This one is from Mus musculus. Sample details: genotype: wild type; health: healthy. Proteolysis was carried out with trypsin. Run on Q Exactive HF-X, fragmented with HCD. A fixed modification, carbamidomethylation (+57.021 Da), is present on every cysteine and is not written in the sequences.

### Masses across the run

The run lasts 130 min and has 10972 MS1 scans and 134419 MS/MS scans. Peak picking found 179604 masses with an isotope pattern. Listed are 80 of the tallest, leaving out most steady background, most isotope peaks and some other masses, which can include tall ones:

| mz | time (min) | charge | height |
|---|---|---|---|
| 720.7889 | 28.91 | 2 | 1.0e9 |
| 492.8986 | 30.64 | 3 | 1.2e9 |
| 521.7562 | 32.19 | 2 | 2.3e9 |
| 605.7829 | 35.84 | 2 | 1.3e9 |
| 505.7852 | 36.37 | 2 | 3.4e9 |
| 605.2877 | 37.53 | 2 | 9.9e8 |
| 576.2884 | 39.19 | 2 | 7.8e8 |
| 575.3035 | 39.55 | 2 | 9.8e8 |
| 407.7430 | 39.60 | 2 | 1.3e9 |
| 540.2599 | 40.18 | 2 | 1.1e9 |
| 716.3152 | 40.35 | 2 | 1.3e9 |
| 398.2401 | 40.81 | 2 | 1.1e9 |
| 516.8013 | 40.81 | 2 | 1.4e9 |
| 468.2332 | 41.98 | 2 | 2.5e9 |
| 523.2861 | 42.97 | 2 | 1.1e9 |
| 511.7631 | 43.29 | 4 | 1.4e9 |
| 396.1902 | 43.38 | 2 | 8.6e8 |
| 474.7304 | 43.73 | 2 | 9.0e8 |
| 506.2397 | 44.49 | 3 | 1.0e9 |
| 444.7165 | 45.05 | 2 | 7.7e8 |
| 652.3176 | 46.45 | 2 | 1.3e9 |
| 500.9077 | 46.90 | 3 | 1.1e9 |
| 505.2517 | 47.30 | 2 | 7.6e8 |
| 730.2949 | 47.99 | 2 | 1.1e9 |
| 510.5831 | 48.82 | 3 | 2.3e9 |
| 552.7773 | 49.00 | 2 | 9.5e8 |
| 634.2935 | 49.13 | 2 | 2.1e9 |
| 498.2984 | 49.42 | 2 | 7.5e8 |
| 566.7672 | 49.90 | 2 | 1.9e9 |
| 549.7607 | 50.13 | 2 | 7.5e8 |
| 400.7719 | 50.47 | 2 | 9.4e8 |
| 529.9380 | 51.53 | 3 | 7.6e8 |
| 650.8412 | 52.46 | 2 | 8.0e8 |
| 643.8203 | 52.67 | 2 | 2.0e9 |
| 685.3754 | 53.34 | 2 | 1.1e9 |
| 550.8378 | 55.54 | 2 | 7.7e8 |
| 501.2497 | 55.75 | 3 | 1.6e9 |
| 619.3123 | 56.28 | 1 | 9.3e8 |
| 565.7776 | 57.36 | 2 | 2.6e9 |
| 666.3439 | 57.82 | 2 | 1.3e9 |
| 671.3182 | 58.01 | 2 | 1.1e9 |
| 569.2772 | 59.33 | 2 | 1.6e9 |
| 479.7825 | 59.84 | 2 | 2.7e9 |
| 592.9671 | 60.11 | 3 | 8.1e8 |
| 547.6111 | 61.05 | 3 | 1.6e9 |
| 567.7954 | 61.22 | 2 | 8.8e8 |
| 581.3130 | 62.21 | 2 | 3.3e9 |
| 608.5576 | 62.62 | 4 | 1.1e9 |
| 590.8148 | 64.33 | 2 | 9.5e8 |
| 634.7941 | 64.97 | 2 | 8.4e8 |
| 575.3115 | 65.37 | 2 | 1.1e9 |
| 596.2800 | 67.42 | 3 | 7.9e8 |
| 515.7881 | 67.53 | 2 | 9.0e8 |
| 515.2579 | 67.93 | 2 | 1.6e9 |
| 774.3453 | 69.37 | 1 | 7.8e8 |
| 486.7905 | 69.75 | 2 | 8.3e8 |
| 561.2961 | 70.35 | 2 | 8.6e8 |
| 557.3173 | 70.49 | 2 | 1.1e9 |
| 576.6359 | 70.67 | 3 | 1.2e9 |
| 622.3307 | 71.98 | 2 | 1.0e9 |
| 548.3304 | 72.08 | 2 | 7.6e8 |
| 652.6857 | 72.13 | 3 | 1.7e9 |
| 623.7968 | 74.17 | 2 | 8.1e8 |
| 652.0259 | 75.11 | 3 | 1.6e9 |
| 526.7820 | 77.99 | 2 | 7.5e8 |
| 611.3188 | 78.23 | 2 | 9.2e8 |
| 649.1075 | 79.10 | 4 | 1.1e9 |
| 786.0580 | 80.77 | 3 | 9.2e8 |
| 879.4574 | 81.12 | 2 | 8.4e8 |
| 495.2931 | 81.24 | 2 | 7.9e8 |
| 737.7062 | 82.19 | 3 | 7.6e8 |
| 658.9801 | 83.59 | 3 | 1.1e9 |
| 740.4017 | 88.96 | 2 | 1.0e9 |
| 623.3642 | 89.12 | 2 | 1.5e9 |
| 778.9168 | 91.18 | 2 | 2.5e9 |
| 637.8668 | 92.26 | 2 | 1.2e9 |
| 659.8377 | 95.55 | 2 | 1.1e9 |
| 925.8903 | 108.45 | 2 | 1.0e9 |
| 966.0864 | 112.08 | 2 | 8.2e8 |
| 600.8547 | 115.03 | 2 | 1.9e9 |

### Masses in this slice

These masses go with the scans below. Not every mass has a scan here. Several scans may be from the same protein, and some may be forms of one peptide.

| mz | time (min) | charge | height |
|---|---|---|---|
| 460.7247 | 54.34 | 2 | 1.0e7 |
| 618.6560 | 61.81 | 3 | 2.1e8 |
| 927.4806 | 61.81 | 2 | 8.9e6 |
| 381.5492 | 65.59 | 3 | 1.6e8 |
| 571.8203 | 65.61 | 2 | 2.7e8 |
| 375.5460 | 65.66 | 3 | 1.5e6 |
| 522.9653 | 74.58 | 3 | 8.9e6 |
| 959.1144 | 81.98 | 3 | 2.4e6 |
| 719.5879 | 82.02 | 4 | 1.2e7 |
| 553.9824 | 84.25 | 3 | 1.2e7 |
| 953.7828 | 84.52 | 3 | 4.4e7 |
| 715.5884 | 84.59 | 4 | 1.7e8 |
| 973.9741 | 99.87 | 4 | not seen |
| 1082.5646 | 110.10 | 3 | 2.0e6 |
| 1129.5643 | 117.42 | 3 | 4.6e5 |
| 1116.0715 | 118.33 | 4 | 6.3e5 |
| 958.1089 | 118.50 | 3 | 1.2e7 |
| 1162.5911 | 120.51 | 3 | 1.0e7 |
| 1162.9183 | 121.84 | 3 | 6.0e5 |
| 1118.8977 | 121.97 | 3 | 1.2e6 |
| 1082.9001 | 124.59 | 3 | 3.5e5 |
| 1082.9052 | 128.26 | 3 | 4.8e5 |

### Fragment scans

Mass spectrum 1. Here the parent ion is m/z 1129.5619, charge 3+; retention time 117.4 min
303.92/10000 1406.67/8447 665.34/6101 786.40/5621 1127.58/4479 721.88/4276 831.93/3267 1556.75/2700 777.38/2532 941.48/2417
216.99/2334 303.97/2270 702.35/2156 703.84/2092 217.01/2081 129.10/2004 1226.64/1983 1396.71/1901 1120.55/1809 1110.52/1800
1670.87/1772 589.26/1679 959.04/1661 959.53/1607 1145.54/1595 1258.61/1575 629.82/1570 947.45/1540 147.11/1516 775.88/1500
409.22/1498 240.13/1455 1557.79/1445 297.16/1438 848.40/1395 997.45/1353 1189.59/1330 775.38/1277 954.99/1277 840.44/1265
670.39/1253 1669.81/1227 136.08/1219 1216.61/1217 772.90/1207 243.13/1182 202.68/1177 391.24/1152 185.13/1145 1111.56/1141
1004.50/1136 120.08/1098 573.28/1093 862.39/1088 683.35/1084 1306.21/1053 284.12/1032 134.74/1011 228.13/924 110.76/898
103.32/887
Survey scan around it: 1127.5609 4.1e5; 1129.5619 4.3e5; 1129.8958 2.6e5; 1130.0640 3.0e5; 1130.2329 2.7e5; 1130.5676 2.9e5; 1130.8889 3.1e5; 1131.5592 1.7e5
Peaks accounted for:
immonium F	120.08
y1-H2O	129.10
immonium Y	136.08
y1	147.11
internal PAQ	297.16
b10 2+	573.28
b11 2+	629.82
b12 2+	665.34
y12 2+	703.84
b13 2+	721.88
y13 2+	777.38
b14 2+	786.40
y7	848.40
y9	1110.52
b10	1145.54
y12	1406.67
b15	1670.87
Leading candidate: TDTW(diox)PKDVGILALEVYFPAQYVDQTDLEK (0.35); or something else (0.65)

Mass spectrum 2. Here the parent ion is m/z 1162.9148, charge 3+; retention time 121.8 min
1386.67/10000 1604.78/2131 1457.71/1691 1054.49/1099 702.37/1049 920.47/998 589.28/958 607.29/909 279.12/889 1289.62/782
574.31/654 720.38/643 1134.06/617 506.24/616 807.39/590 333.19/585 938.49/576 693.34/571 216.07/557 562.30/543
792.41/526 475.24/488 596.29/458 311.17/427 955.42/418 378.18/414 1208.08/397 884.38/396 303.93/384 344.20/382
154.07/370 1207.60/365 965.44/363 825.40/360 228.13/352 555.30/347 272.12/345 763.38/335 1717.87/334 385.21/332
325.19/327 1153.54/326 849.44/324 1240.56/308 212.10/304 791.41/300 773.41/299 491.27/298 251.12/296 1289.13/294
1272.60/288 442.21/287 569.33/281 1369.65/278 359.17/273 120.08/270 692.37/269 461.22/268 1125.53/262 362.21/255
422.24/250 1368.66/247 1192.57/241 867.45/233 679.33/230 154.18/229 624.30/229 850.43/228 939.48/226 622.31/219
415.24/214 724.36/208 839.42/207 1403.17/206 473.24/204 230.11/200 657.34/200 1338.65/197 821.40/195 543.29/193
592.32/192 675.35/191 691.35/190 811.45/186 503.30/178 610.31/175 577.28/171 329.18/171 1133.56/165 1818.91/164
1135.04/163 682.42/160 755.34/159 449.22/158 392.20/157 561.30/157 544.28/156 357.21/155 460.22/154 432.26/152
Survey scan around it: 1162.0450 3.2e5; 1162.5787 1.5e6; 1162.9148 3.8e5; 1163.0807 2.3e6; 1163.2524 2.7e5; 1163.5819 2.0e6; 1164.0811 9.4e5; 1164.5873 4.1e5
Peaks accounted for:
immonium F	120.08
b3	272.12
a4	357.21
b4	385.21
b6	569.33
b7	682.42
y13-H2O 2+	724.36
b8	811.45
y20-NH3 2+	1125.53
y20 2+	1134.06
y21 2+	1207.60
y22 2+	1289.13
y23 2+	1338.65
y24 2+	1403.17
Leading candidate: DVGILALEVYFPAQYVDQTDLEKFNN(deam)VEAGK (0.15); or DVGILALEVYFPAQYVDQTDLEKFN(deam)NVEAGK (0.10); or something else (0.75)

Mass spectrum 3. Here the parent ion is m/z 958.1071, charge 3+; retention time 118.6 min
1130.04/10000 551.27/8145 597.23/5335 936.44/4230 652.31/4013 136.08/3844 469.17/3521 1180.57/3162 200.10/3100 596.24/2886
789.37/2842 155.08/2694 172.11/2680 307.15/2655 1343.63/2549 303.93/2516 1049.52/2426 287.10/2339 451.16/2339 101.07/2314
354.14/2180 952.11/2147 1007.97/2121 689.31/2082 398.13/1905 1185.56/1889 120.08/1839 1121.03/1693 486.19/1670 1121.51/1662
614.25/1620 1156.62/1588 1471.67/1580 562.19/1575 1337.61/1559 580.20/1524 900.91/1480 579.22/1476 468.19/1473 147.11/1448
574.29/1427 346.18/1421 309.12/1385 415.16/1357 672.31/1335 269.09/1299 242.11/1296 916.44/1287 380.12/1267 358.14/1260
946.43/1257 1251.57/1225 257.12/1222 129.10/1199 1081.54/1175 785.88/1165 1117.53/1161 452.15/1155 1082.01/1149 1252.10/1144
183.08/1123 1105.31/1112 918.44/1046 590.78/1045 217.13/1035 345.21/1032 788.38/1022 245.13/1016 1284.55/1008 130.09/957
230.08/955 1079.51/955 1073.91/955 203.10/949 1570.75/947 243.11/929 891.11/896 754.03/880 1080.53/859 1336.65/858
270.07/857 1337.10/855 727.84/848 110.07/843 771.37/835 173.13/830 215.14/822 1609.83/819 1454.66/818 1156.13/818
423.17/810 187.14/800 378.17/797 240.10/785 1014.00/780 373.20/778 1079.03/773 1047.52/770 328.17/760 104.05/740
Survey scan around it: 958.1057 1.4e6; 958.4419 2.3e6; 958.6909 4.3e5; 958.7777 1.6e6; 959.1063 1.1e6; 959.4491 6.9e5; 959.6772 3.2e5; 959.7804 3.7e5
Peaks accounted for:
a1	101.07
immonium M	104.05
immonium H	110.07
immonium F	120.08
y1-H2O	129.10
y1-NH3	130.09
immonium Y	136.08
y1	147.11
a2	172.11
b2-NH3	183.08
internal TL-CO	187.14
b2	200.10
internal TL	215.14
internal PF-CO	217.13
internal NN(deam)	230.08
b3-NH3	240.10
internal AGN	243.11
internal PF	245.13
b3	257.12
internal GNN(deam)	287.10
y2	307.15
internal PFT-H2O	328.17
internal PFT	346.18
b4-NH3	354.14
internal NN(deam)Q	358.14
internal GNN(deam)Q	415.16
internal QYM	423.17
b5-H2O	468.19
b5-NH3	469.17
b5	486.19
y4	551.27
internal PFTLD	574.29
y9 2+	590.78
b6-H2O	596.24
b6-NH3	597.23
b6	614.25
y5	652.31
y10 2+	672.31
internal PFTLDD	689.31
y11-NH3 2+	727.84
y6-H2O	771.37
y12 2+	785.88
y6	789.37
y14 2+	900.91
y7-H2O	918.44
y7	936.44
precursor-H2O 3+	952.11
y16 2+	1007.97
y8	1049.52
y18-H2O 2+	1121.03
y18-NH3 2+	1121.51
y18 2+	1130.04
y9	1180.57
y19-NH3 2+	1185.56
y20 2+	1251.57
b12-H2O	1284.55
y22 2+	1337.10
y22 2+ isotope	1337.61
y10	1343.63
y11-NH3	1454.66
y11	1471.67
y12	1570.75
Leading candidate: QAGNN(deam)QPFTLDDVQYMIFHTPFCK (0.90); or QAGN(deam)NQPFTLDDVQYMIFHTPFCK (0.10)

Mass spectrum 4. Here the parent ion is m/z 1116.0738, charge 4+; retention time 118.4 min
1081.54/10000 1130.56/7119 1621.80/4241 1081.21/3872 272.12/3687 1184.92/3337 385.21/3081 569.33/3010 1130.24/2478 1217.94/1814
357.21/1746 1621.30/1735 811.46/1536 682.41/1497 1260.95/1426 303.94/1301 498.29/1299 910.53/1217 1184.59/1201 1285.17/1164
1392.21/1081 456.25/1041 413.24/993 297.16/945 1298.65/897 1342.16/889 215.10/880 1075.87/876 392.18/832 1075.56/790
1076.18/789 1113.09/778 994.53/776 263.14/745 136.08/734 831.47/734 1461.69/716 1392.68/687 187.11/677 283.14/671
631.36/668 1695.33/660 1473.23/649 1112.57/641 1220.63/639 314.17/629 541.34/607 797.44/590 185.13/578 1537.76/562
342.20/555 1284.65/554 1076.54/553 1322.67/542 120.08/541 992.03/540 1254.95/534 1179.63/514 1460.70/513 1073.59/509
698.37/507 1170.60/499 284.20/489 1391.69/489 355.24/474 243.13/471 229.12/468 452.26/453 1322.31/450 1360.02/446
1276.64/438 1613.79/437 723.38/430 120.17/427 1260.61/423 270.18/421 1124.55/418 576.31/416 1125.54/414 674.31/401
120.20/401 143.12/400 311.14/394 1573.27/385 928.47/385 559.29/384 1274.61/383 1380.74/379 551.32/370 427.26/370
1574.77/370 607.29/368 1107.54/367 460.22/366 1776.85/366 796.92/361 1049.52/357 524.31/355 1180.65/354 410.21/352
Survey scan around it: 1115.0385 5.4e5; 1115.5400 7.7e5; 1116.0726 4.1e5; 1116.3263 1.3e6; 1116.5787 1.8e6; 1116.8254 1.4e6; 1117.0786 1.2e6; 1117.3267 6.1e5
Peaks accounted for:
immonium F	120.08
immonium Y	136.08
a2	187.11
b2	215.10
internal VGI	270.18
b3	272.12
internal GIL	284.20
internal PAQ	297.16
internal ALE	314.17
internal LEV	342.20
internal GILA	355.24
a4	357.21
b4	385.21
internal EVY	392.18
internal VYF	410.21
internal ALEV	413.24
internal LALE	427.26
internal PAQY	460.22
b5	498.29
a6	541.34
b6-H2O	551.32
internal PAQYV	559.29
b6	569.33
y6	631.36
internal PAQYVD	674.31
b7	682.41
y15 2+	796.92
b8	811.46
y8	831.47
b9	910.53
y9	994.53
b10	1073.59
y29 3+	1081.21
y29 3+ isotope	1081.54
y20 2+	1112.57
y30 3+	1130.24
y30 3+ isotope	1130.56
y11	1179.63
y31 3+	1184.59
y31 3+ isotope	1184.92
y22 2+	1220.63
y33 3+	1260.61
y33 3+ isotope	1260.95
y23 2+	1284.65
y24 2+	1342.16
y25 2+	1391.69
y26 2+	1473.23
y29 2+	1621.30
y29 2+ isotope	1621.80
Leading candidate: DVGILALEVYFPAQYVDQTDLEKFNNVEAGKYTVGLGQTR (0.99)

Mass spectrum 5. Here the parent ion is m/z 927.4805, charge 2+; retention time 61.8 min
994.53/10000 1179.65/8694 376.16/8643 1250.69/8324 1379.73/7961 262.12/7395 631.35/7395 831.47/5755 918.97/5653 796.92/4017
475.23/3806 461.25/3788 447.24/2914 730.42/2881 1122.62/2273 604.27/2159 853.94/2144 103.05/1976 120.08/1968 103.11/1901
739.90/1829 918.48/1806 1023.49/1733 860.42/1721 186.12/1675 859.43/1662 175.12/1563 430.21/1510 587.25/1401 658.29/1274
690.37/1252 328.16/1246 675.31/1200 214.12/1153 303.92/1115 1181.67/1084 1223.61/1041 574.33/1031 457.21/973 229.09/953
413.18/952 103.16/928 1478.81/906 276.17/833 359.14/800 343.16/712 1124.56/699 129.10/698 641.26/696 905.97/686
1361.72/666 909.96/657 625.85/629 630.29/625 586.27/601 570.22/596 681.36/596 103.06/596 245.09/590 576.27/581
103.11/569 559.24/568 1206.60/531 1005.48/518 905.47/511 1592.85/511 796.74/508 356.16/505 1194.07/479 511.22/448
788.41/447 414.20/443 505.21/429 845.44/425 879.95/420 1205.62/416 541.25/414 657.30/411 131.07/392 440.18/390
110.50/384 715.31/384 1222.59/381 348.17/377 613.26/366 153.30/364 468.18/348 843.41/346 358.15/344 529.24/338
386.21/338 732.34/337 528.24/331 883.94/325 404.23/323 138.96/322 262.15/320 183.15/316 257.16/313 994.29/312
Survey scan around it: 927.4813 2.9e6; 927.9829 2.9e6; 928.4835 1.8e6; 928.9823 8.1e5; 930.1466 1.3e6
Compared with scan 4, this peptide measures about 2607.32 Da lighter. Recurring here: scan 4's y6, y8, y9, y11 and y15 2+.
Peaks accounted for:
immonium F	120.08
y1	175.12
internal GK	186.12
internal NV	214.12
internal NN	229.09
b2-NH3	245.09
internal AGK	257.16
b2	262.12
y2	276.17
internal NNV	328.16
internal NVE	343.16
a3	348.17
b3-H2O	358.15
b3-NH3	359.14
b3	376.16
internal EAGK	386.21
y3	404.23
internal NVEA	414.20
a4	447.24
internal NNVE	457.21
y4	461.25
b4	475.23
y5	574.33
b5-NH3	587.25
b5	604.27
y12 2+	625.85
y6	631.35
b6-H2O	657.30
b6-NH3	658.29
b6	675.31
y13-H2O 2+	681.36
y13 2+	690.37
b7-NH3	715.31
y7	730.42
b7	732.34
y14 2+	739.90
y15-NH3 2+	788.41
y15 2+	796.92
y8	831.47
b8-NH3	843.41
y16-NH3 2+	845.44
y16 2+	853.94
b8	860.42
precursor-H2O 2+	918.48
precursor-NH3 2+	918.97
y9	994.53
b9-H2O	1005.48
b9	1023.49
y10	1122.62
y11	1179.65
b11	1223.61
y12	1250.69
y13-H2O	1361.72
y13	1379.73
y15	1592.85
Leading candidate: FNNVEAGKYTVGLGQTR (0.99)

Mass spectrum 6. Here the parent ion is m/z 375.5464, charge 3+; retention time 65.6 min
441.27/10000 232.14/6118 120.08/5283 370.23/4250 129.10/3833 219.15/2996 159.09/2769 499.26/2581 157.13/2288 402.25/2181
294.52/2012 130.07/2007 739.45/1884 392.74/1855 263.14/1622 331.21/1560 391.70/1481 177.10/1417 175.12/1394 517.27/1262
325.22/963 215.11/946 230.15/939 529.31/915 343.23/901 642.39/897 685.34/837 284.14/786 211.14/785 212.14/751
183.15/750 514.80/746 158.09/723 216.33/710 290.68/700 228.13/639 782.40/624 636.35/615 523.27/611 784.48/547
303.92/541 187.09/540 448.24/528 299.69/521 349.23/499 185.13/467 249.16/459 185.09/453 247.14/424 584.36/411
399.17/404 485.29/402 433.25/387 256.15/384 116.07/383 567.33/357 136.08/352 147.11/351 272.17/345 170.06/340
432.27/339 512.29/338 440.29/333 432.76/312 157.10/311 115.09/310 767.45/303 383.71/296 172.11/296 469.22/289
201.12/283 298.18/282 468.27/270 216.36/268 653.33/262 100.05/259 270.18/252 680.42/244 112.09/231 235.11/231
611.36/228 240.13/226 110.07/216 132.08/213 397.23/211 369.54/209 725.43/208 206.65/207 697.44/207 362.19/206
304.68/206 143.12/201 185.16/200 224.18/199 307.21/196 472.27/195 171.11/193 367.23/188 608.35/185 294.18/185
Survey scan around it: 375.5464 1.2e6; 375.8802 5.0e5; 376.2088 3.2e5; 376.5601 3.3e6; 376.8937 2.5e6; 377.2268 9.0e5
Peaks accounted for:
immonium R-NH3	112.09
y1-NH3	158.09
immonium W	159.09
y1	175.12
b2-H2O	212.14
y2-NH3	215.11
internal AVG	228.13
b2	230.15
y2	232.14
b5-H2O 2+	304.68
b3-H2O	325.22
y3	331.21
b3	343.23
b6 2+	362.19
precursor-H2O 3+	369.54
y7 2+	391.70
internal LPW	397.23
y4	402.25
b4	440.29
y8 2+	448.24
y5	499.26
y9 2+	512.29
b5-H2O	608.35
y6	685.34
y7	782.40
Leading candidate: TKLPWD(-h2o)AVGR (0.65); or something else (0.35)

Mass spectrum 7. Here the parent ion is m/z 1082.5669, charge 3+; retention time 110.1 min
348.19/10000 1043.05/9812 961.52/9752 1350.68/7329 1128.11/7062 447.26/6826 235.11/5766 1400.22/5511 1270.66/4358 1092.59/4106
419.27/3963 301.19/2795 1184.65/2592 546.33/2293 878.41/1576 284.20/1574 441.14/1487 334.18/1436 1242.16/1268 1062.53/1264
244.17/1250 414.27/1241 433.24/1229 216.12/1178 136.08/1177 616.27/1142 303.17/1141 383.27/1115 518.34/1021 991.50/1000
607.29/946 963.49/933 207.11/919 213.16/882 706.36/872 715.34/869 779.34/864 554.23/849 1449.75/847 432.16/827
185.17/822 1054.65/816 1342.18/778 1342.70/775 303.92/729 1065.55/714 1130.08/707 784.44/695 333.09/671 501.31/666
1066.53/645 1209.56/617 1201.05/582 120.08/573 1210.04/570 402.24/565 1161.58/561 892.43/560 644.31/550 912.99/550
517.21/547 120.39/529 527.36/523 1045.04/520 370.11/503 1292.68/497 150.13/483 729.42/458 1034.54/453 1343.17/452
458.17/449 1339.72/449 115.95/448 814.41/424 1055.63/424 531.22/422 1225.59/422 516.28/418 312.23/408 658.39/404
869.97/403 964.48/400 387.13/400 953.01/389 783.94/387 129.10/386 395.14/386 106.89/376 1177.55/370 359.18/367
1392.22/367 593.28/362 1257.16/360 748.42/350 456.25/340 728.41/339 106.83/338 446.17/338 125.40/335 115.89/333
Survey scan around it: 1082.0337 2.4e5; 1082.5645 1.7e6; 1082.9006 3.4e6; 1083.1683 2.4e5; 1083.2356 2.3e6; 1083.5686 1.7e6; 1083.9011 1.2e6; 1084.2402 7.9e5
Peaks accounted for:
y1-H2O	129.10
immonium Y	136.08
internal LV-CO	185.17
a2	207.11
internal LV	213.16
b2	235.11
y2	244.17
internal ALV	284.20
y3	301.19
internal LVV	312.23
internal CGD	333.09
internal AVY	334.18
b3	348.19
internal VVC	359.18
internal ALVV	383.27
y4	414.27
a4	419.27
internal VCGD	432.16
internal CGDI	446.17
b4	447.26
a5	518.34
y5	527.36
b5	546.33
y6	658.39
b6	706.36
y16 2+	748.42
y17 2+	783.94
y17 2+ isotope	784.44
b8	878.41
y20 2+	912.99
y21-NH3 2+	953.01
y21 2+	961.52
b9	991.50
y22-NH3 2+	1034.54
y22 2+	1043.05
b10	1062.53
y23 2+	1092.59
y24 2+	1128.11
b11	1161.58
y25 2+	1184.65
y26 2+	1242.16
y27 2+	1270.66
y28-NH3 2+	1342.18
y28 2+	1350.68
y29 2+	1400.22
y30 2+	1449.75
Leading candidate: YALVVCGDIAVYPSGNARPTGGAGAVAMLIGPK (0.99)

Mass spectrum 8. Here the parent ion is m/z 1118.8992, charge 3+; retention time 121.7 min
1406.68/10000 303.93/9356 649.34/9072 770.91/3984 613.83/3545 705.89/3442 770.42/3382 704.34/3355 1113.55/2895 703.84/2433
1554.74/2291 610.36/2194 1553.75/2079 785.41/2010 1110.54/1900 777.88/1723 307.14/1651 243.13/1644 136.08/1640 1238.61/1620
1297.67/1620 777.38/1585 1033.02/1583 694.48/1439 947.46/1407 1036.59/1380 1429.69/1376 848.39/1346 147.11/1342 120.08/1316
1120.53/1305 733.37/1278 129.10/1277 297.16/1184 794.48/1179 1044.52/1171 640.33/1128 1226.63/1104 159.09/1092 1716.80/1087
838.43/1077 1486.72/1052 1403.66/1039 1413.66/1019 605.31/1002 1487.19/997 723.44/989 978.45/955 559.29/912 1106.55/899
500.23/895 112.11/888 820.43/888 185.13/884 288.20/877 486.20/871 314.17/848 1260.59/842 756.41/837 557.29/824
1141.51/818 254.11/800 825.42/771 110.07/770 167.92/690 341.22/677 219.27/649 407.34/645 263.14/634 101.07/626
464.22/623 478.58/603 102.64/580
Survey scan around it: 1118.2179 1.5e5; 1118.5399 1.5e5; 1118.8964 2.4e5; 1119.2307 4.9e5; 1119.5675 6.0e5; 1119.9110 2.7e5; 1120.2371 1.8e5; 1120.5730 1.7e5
Peaks accounted for:
immonium Q	101.07
immonium F	120.08
y1-H2O	129.10
immonium Y	136.08
y1	147.11
immonium W	159.09
internal LA	185.13
internal LE	243.13
internal VY	263.14
internal PAQ	297.16
internal ALE	314.17
b4-H2O	486.20
b10 2+	557.29
internal PAQYV	559.29
y5	605.31
internal PKDVGI	610.36
b11 2+	613.83
b12-H2O 2+	640.33
b12 2+	649.34
y12 2+	703.84
y12 2+ isotope	704.34
b13 2+	705.89
y6	733.37
b14 2+	770.42
y13 2+	777.38
y13 2+ isotope	777.88
y7	848.39
y8	947.46
y9	1110.54
b10	1113.55
b11	1226.63
y10	1238.61
b12	1297.67
y12	1406.68
y13	1553.75
y13 isotope	1554.74
y14	1716.80
Leading candidate: TDTWPKDVGILALEVYFPAQYVDQTDLEK (0.99)

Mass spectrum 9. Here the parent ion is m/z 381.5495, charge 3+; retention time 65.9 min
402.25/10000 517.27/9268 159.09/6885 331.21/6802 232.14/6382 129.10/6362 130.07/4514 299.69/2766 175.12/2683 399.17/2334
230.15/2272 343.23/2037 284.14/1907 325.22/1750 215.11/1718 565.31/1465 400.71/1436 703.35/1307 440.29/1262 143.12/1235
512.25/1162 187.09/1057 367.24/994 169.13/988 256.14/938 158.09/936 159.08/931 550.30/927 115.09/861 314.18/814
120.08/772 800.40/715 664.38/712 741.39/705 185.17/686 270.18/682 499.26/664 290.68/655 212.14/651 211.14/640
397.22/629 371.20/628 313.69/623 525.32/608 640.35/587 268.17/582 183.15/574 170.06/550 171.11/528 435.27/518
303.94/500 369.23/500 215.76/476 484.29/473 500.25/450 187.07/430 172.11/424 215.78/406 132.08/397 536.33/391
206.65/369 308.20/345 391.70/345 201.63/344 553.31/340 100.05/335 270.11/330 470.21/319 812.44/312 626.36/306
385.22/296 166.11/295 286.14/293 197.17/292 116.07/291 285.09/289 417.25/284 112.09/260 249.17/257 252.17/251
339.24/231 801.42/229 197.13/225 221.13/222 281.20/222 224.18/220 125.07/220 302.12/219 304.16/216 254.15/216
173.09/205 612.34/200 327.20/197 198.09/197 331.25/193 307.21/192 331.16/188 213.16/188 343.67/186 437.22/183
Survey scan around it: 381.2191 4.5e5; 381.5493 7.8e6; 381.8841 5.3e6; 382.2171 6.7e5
Peaks accounted for:
immonium R-NH3	112.09
internal AV-CO	143.12
y1-NH3	158.09
internal DA-CO	159.08
immonium W	159.09
y3 2+	166.11
internal AV	171.11
y1	175.12
internal LP-CO	183.15
internal DA	187.07
y4 2+	201.63
internal LP	211.14
b2-H2O	212.14
y2-NH3	215.11
b2	230.15
y2	232.14
internal PW-CO	256.14
internal PW	284.14
internal WD	302.12
b5 2+	313.69
y3-NH3	314.18
b3-H2O	325.22
y3	331.21
internal KLP	339.24
b3	343.23
y6-NH3 2+	343.67
b6 2+	371.20
y4-NH3	385.22
y7-H2O 2+	391.70
internal LPW	397.22
internal PWD	399.17
y7 2+	400.71
y4	402.25
b4	440.29
internal PWDA	470.21
y5-H2O	499.26
internal LPWD	512.25
y5	517.27
internal KLPW	525.32
b5	626.36
y6	703.35
b6	741.39
y7	800.40
Leading candidate: TKLPWDAVGR (0.98)

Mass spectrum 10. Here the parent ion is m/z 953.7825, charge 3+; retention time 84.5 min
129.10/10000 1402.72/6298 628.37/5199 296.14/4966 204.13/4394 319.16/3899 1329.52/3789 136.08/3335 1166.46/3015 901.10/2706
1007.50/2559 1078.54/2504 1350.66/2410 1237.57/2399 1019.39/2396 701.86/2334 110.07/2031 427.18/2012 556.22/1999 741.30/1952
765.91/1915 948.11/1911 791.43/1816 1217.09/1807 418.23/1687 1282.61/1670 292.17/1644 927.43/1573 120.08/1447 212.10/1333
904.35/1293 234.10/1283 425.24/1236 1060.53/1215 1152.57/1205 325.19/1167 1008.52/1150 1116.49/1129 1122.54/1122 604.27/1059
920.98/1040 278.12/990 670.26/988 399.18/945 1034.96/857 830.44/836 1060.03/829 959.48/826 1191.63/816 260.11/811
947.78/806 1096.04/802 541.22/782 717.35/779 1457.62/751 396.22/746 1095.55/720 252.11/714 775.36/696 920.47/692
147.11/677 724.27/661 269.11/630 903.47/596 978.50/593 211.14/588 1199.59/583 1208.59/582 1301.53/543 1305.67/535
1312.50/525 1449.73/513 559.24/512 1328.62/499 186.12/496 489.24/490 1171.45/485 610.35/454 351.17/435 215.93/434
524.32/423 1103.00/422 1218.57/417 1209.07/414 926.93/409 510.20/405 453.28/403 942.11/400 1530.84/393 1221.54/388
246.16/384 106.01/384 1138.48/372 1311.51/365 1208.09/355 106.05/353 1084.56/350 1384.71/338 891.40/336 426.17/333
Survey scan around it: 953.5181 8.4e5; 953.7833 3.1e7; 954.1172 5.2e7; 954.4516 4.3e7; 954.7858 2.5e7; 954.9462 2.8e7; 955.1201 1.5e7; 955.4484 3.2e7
Peaks accounted for:
immonium H	110.07
immonium F	120.08
y1-H2O	129.10
immonium Y	136.08
y1	147.11
y2-H2O	186.12
y2	204.13
internal PL	211.14
internal PN	212.10
internal HM	269.11
b3-H2O	278.12
internal YK	292.17
b3	296.14
y3	319.16
internal PNL	325.19
internal PNLA	396.22
a4	399.18
y4	418.23
internal PLVD	425.24
internal YDF	426.17
b4	427.18
internal KPNL	453.28
b9 2+	510.20
b5	556.22
y6-H2O	610.35
y6	628.37
b6	670.26
y13 2+	701.86
b7-NH3	724.27
b7	741.30
y14 2+	765.91
y7	791.43
b15 2+	891.40
y23 3+	901.10
y8	920.47
y16 2+	920.98
precursor-H2O 3+	947.78
precursor-NH3 3+	948.11
y17 2+	978.50
y9	1007.50
b9	1019.39
b18 2+	1034.96
y18 2+	1060.03
y10-H2O	1060.53
y10	1078.54
y19 2+	1095.55
b19 2+	1116.49
y20 2+	1152.57
b10	1166.46
y11	1191.63
y21-H2O 2+	1208.09
y21-H2O 2+ isotope	1208.59
y21 2+	1217.09
y22 2+	1282.61
a11	1301.53
y12	1305.67
b11-H2O	1311.51
b11-NH3	1312.50
b23 2+	1328.62
b11	1329.52
y13-H2O	1384.71
y13	1402.72
b12	1457.62
Leading candidate: GTHMENAYDFYKPNLASEYPLVDGK (0.99)

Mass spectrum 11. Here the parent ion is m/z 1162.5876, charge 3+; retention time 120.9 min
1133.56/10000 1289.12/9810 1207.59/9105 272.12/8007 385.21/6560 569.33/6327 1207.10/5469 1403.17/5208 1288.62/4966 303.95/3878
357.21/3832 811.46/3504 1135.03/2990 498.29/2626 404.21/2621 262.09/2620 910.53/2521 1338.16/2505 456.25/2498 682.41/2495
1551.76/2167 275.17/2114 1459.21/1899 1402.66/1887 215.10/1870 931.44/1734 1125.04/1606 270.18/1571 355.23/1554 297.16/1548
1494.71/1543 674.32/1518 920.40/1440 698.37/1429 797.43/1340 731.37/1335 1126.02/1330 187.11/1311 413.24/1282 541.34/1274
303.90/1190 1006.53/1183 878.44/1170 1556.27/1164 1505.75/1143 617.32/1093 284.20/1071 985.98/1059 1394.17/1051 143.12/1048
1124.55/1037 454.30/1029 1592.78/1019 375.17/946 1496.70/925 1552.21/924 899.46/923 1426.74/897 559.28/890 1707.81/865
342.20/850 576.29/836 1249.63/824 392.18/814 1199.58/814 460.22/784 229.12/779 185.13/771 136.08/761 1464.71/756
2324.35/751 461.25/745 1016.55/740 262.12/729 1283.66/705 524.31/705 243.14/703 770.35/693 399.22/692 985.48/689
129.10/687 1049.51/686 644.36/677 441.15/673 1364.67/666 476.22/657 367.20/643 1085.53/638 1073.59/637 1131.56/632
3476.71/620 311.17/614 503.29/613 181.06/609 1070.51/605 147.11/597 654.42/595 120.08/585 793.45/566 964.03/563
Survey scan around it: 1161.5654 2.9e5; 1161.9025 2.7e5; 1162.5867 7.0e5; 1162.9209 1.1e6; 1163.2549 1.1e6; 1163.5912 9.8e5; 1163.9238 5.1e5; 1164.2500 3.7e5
Compared with scan 4, the neutral mass is about 975.53 Da lighter. The peaks in common include that scan's b3, b4, b5, b6, b7, b8, b9 and b10. Moved by the same mass, divided by the ion's charge: scan 4's y26 2+ to 985.48 (y17 2+ here), y29 2+ to 1133.56 (y20 2+ here).
Peaks accounted for:
immonium F	120.08
y1-H2O	129.10
immonium Y	136.08
y1	147.11
internal LA	185.13
a2	187.11
b2	215.10
internal EV	229.12
y5-H2O 2+	243.14
internal VGI	270.18
b3	272.12
y3	275.17
internal GIL	284.20
internal PAQ	297.16
internal LEV	342.20
internal GILA	355.23
a4	357.21
b4-H2O	367.20
b4	385.21
internal EVY	392.18
y4	404.21
internal ALEV	413.24
internal PAQY	460.22
b5	498.29
y5	503.29
a6	541.34
y10-H2O 2+	559.28
b6	569.33
y6	617.32
a7	654.42
internal PAQYVD	674.32
b7	682.41
y7	731.37
b8-H2O	793.45
b8	811.46
y8	878.44
b9	910.53
y17 2+	985.48
y17 2+ isotope	985.98
y9	1006.53
y18 2+	1049.51
b10	1073.59
y20-H2O 2+	1124.55
y20-NH3 2+	1125.04
y20 2+	1133.56
y21 2+	1207.10
y22 2+	1288.62
y22 2+ isotope	1289.12
y23 2+	1338.16
y24-NH3 2+	1394.17
y24 2+	1402.66
y24 2+ isotope	1403.17
y25 2+	1459.21
y14	1592.78
y15	1707.81
Leading candidate: DVGILALEVYFPAQYVDQTDLEKFNNVEAGK (0.99)

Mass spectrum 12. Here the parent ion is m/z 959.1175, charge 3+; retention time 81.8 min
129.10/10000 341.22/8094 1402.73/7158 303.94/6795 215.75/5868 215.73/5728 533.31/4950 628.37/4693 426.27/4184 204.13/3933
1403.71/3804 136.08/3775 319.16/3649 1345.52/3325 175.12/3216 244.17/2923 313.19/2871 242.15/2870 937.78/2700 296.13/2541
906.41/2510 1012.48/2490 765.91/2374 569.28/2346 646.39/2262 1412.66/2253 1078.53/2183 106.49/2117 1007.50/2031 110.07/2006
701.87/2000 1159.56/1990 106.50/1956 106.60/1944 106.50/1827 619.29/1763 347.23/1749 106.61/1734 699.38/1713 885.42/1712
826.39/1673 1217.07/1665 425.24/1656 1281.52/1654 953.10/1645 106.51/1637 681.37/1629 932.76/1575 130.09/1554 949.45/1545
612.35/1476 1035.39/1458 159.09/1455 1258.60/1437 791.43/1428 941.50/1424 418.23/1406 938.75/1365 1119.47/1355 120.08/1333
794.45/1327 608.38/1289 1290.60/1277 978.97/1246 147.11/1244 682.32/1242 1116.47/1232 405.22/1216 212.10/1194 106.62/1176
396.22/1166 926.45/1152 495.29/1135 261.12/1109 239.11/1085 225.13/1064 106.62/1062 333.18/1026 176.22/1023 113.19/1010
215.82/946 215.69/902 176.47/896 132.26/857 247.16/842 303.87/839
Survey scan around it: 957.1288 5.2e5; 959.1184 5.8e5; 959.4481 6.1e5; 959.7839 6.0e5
Relative to scan 10, the neutral mass is about 16.00 Da heavier. Shared peaks include that scan's y6, y7, y9, y10, y13, y13 2+, y14 2+ and y21 2+. Moved by the same mass, divided by the ion's charge: that scan's b9 to 1035.39, b11 to 1345.52, y22 2+ to 1290.60.
Peaks accounted for:
immonium H	110.07
immonium F	120.08
y1-H2O	129.10
y1-NH3	130.09
immonium Y	136.08
y1	147.11
y2	204.13
b3	296.13
y3	319.16
y7 2+	396.22
y4	418.23
internal PLVD	425.24
y6	628.37
y13 2+	701.87
y14 2+	765.91
y7	791.43
precursor-CH4SO 3+	937.78
precursor-H2O 3+	953.10
y9	1007.50
b9	1035.39
y10	1078.53
y21 2+	1217.07
y22-CH4SO 2+	1258.60
b11-CH4SO	1281.52
y22 2+	1290.60
b11	1345.52
y13	1402.73
Leading candidate: GTHM(ox)ENAYDFYKPNLASEYPLVDGK (0.99)

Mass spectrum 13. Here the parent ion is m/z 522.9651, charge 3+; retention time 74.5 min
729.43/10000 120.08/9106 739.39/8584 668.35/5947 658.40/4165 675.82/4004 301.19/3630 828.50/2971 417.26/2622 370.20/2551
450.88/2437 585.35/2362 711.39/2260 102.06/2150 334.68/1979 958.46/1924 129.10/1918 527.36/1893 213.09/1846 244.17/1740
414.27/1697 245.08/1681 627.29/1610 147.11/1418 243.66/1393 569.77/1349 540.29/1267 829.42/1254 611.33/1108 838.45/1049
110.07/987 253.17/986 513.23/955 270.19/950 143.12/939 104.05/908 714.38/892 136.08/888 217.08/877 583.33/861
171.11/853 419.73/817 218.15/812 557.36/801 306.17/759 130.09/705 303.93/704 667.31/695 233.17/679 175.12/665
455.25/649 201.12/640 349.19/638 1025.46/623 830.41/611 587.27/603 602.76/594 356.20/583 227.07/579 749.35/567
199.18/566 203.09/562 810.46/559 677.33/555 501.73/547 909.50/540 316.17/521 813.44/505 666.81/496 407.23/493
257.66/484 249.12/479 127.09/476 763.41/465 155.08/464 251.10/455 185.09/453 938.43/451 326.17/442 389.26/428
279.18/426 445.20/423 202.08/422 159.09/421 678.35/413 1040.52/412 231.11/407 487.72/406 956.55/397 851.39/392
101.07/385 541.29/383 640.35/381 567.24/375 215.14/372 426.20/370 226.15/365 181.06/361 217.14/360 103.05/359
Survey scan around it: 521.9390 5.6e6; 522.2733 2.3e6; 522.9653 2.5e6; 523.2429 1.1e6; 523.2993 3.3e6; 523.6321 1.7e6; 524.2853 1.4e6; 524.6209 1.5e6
Against scan 7, the neutral mass is about 1678.81 Da lighter. Shared peaks include that scan's y2, y3, y4, y5 and y6.
Peaks accounted for:
immonium M	104.05
internal GP-CO	127.09
y1-H2O	129.10
y1-NH3	130.09
internal AV-CO	143.12
y1	147.11
internal GP	155.08
internal AV	171.11
internal AM	203.09
y2-H2O	226.15
y2	244.17
y3	301.19
b7 2+	306.17
internal AML	316.17
b8 2+	334.68
b9 2+	370.20
y4	414.27
b10 2+	419.73
b11 2+	455.25
y5	527.36
b6	540.29
a7	583.33
b7	611.33
a8	640.35
y6	658.40
b8	668.35
a9	711.39
y7	729.43
b9	739.39
a10	810.46
y8	828.50
b10	838.45
b11	909.50
y10	956.55
b12	1040.52
Leading candidate: ARPTGGAGAVAMLIGPK (0.99)

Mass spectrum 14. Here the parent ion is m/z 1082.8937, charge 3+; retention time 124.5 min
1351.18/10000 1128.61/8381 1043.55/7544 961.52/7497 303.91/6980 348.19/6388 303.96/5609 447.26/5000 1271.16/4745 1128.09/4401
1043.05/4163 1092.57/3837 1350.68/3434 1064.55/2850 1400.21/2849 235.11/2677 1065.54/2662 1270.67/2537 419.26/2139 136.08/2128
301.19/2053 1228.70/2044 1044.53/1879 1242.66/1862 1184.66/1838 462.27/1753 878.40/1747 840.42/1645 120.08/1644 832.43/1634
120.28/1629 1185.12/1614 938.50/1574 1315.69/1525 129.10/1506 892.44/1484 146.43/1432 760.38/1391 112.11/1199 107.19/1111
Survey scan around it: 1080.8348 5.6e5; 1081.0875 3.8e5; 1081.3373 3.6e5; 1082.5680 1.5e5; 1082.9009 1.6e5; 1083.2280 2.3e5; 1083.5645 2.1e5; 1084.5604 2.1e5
Peaks accounted for:
y1-H2O	129.10
immonium Y	136.08
b2	235.11
y3	301.19
b3	348.19
a4	419.26
b4	447.26
b8	878.40
y21 2+	961.52
y22 2+	1043.05
y22 2+ isotope	1043.55
b10-H2O	1044.53
y23 2+	1092.57
y24 2+	1128.09
y25 2+	1184.66
y27 2+	1270.67
y27 2+ isotope	1271.16
y28 2+	1350.68
b28-H2O 2+	1351.18
y29 2+	1400.21
Leading candidate: YALVVCGDIAVYPSGNARPTGGAGAVAMLIGPK isolated at M+1 (0.35); or something else (0.65)

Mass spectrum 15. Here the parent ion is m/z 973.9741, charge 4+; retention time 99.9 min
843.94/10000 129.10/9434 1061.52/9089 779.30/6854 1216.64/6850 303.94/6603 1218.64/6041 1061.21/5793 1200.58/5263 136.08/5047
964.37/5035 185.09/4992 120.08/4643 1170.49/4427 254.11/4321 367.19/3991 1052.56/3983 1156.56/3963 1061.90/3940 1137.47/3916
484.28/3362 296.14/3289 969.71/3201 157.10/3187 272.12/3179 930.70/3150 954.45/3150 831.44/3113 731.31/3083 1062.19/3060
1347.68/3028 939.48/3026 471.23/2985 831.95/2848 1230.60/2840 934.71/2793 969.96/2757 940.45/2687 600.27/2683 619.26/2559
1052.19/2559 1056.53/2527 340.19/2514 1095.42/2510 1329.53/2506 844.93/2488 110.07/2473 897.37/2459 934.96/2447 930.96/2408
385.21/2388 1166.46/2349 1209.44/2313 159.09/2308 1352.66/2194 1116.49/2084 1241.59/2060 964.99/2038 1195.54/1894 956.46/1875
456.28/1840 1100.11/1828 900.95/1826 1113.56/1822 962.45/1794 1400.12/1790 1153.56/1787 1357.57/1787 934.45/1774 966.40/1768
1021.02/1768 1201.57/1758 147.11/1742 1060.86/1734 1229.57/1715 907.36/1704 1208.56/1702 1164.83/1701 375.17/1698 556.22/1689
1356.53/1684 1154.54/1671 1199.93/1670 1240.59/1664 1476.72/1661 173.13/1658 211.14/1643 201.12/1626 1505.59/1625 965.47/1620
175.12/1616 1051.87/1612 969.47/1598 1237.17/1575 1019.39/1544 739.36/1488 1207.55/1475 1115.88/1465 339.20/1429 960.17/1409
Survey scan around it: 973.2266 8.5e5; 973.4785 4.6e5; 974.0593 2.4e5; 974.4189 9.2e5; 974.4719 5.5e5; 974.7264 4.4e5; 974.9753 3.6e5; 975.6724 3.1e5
Relative to scan 10, the neutral mass is about 1033.54 Da heavier. Shared peaks include scan 10's b3, b5, b9, b10, b11 and b19 2+. Shifted by that mass, divided by the ion's charge: scan 10's y13 2+ to 1218.64 (y21 2+ here).
Peaks accounted for:
immonium H	110.07
immonium F	120.08
immonium Y	136.08
y1	175.12
b3	296.14
b5	556.22
y5	739.36
y7	939.48
precursor-H2O 4+	969.47
precursor-NH3 4+	969.71
precursor-NH3 4+ isotope	969.96
b9	1019.39
y17 2+	1021.02
b28 3+	1052.19
y8	1052.56
y18 2+	1056.53
b19 2+	1116.49
b10	1166.46
y30 3+	1199.93
y21 2+	1218.64
b11	1329.53
Leading candidate: GTHMENAYDFYKPNLASEYPLVDGKLSIQCYLR (0.90)

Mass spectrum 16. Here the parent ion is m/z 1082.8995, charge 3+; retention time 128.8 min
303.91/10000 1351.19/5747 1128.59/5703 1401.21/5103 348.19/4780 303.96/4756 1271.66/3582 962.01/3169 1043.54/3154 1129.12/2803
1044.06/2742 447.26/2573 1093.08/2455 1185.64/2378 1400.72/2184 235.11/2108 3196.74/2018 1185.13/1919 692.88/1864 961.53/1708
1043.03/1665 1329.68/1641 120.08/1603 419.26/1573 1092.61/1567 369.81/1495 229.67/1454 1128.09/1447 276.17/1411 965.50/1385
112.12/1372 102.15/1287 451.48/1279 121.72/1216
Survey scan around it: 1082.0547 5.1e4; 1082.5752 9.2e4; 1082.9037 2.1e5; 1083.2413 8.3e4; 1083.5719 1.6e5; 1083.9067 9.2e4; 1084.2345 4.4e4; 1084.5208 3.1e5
Against scan 7, the neutral mass is about 1.00 Da heavier. Recurring here: that scan's b2, b3 and b4. Shifted by that mass, divided by the ion's charge: that scan's y21 2+ to 962.01, y22 2+ to 1043.54, y23 2+ to 1093.08, y24 2+ to 1128.59, y25 2+ to 1185.13.
Peaks accounted for:
b2	235.11
b3	348.19
a4	419.26
b4	447.26
y21 2+	962.01
y22 2+	1043.54
y23 2+	1093.08
y24 2+	1128.59
y25 2+	1185.13
y28 2+	1351.19
y29 2+	1400.72
y29 2+ isotope	1401.21
Leading candidate: YALVVCGDIAVYPSGN(deam)ARPTGGAGAVAMLIGPK (0.60); or something else (0.40)

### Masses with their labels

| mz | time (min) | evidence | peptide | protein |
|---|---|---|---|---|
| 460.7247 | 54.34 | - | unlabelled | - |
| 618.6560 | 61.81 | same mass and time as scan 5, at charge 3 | FNNVEAGKYTVGLGQTR | Hmgcs2 |
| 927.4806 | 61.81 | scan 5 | FNNVEAGKYTVGLGQTR | Hmgcs2 |
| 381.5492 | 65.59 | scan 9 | TKLPWDAVGR | Hmgcs2 |
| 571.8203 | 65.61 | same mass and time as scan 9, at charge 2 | TKLPWDAVGR | Hmgcs2 |
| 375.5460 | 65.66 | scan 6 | TKLPWD(-h2o)AVGR (uncertain) | Hmgcs2, if the peptide is right |
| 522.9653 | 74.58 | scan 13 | ARPTGGAGAVAMLIGPK | Hmgcs2 |
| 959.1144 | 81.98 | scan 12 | GTHM(ox)ENAYDFYKPNLASEYPLVDGK | Hmgcs2 |
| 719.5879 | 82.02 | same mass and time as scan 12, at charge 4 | GTHM(ox)ENAYDFYKPNLASEYPLVDGK | Hmgcs2 |
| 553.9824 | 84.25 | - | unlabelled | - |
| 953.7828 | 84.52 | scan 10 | GTHMENAYDFYKPNLASEYPLVDGK | Hmgcs2 |
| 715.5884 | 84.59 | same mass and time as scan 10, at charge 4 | GTHMENAYDFYKPNLASEYPLVDGK | Hmgcs2 |
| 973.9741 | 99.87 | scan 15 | GTHMENAYDFYKPNLASEYPLVDGKLSIQCYLR | Hmgcs2 |
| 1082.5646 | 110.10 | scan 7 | YALVVCGDIAVYPSGNARPTGGAGAVAMLIGPK | Hmgcs2 |
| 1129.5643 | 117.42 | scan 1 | TDTW(diox)PKDVGILALEVYFPAQYVDQTDLEK (only a guess) | Hmgcs2, if the peptide is right |
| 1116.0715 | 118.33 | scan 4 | DVGILALEVYFPAQYVDQTDLEKFNNVEAGKYTVGLGQTR | Hmgcs2 |
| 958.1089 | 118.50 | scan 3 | QAGNN(deam)QPFTLDDVQYMIFHTPFCK (site uncertain) | Hmgcs2 |
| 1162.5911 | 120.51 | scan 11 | DVGILALEVYFPAQYVDQTDLEKFNNVEAGK | Hmgcs2 |
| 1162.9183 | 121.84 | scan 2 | DVGILALEVYFPAQYVDQTDLEKFNN(deam)VEAGK (only a guess) | Hmgcs2, if the peptide is right |
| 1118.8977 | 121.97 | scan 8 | TDTWPKDVGILALEVYFPAQYVDQTDLEK | Hmgcs2 |
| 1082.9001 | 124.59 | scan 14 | YALVVCGDIAVYPSGNARPTGGAGAVAMLIGPK isolated at M+1 (only a guess) | Hmgcs2, if the peptide is right |
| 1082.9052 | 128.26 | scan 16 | YALVVCGDIAVYPSGN(deam)ARPTGGAGAVAMLIGPK (uncertain) | Hmgcs2, if the peptide is right |

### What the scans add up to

- Scans 3, 4, 5, 7, 8, 9, 10, 11, 12, 13 and 15: 10 peptides of Hydroxymethylglutaryl-CoA synthase, mitochondrial (Hmgcs2, P54869). These scans cover residues 47-92, 117-126, 189-221, 232-264 and 283-306 of its 508 residues. Scans 1, 2, 6, 14 and 16 may belong here too.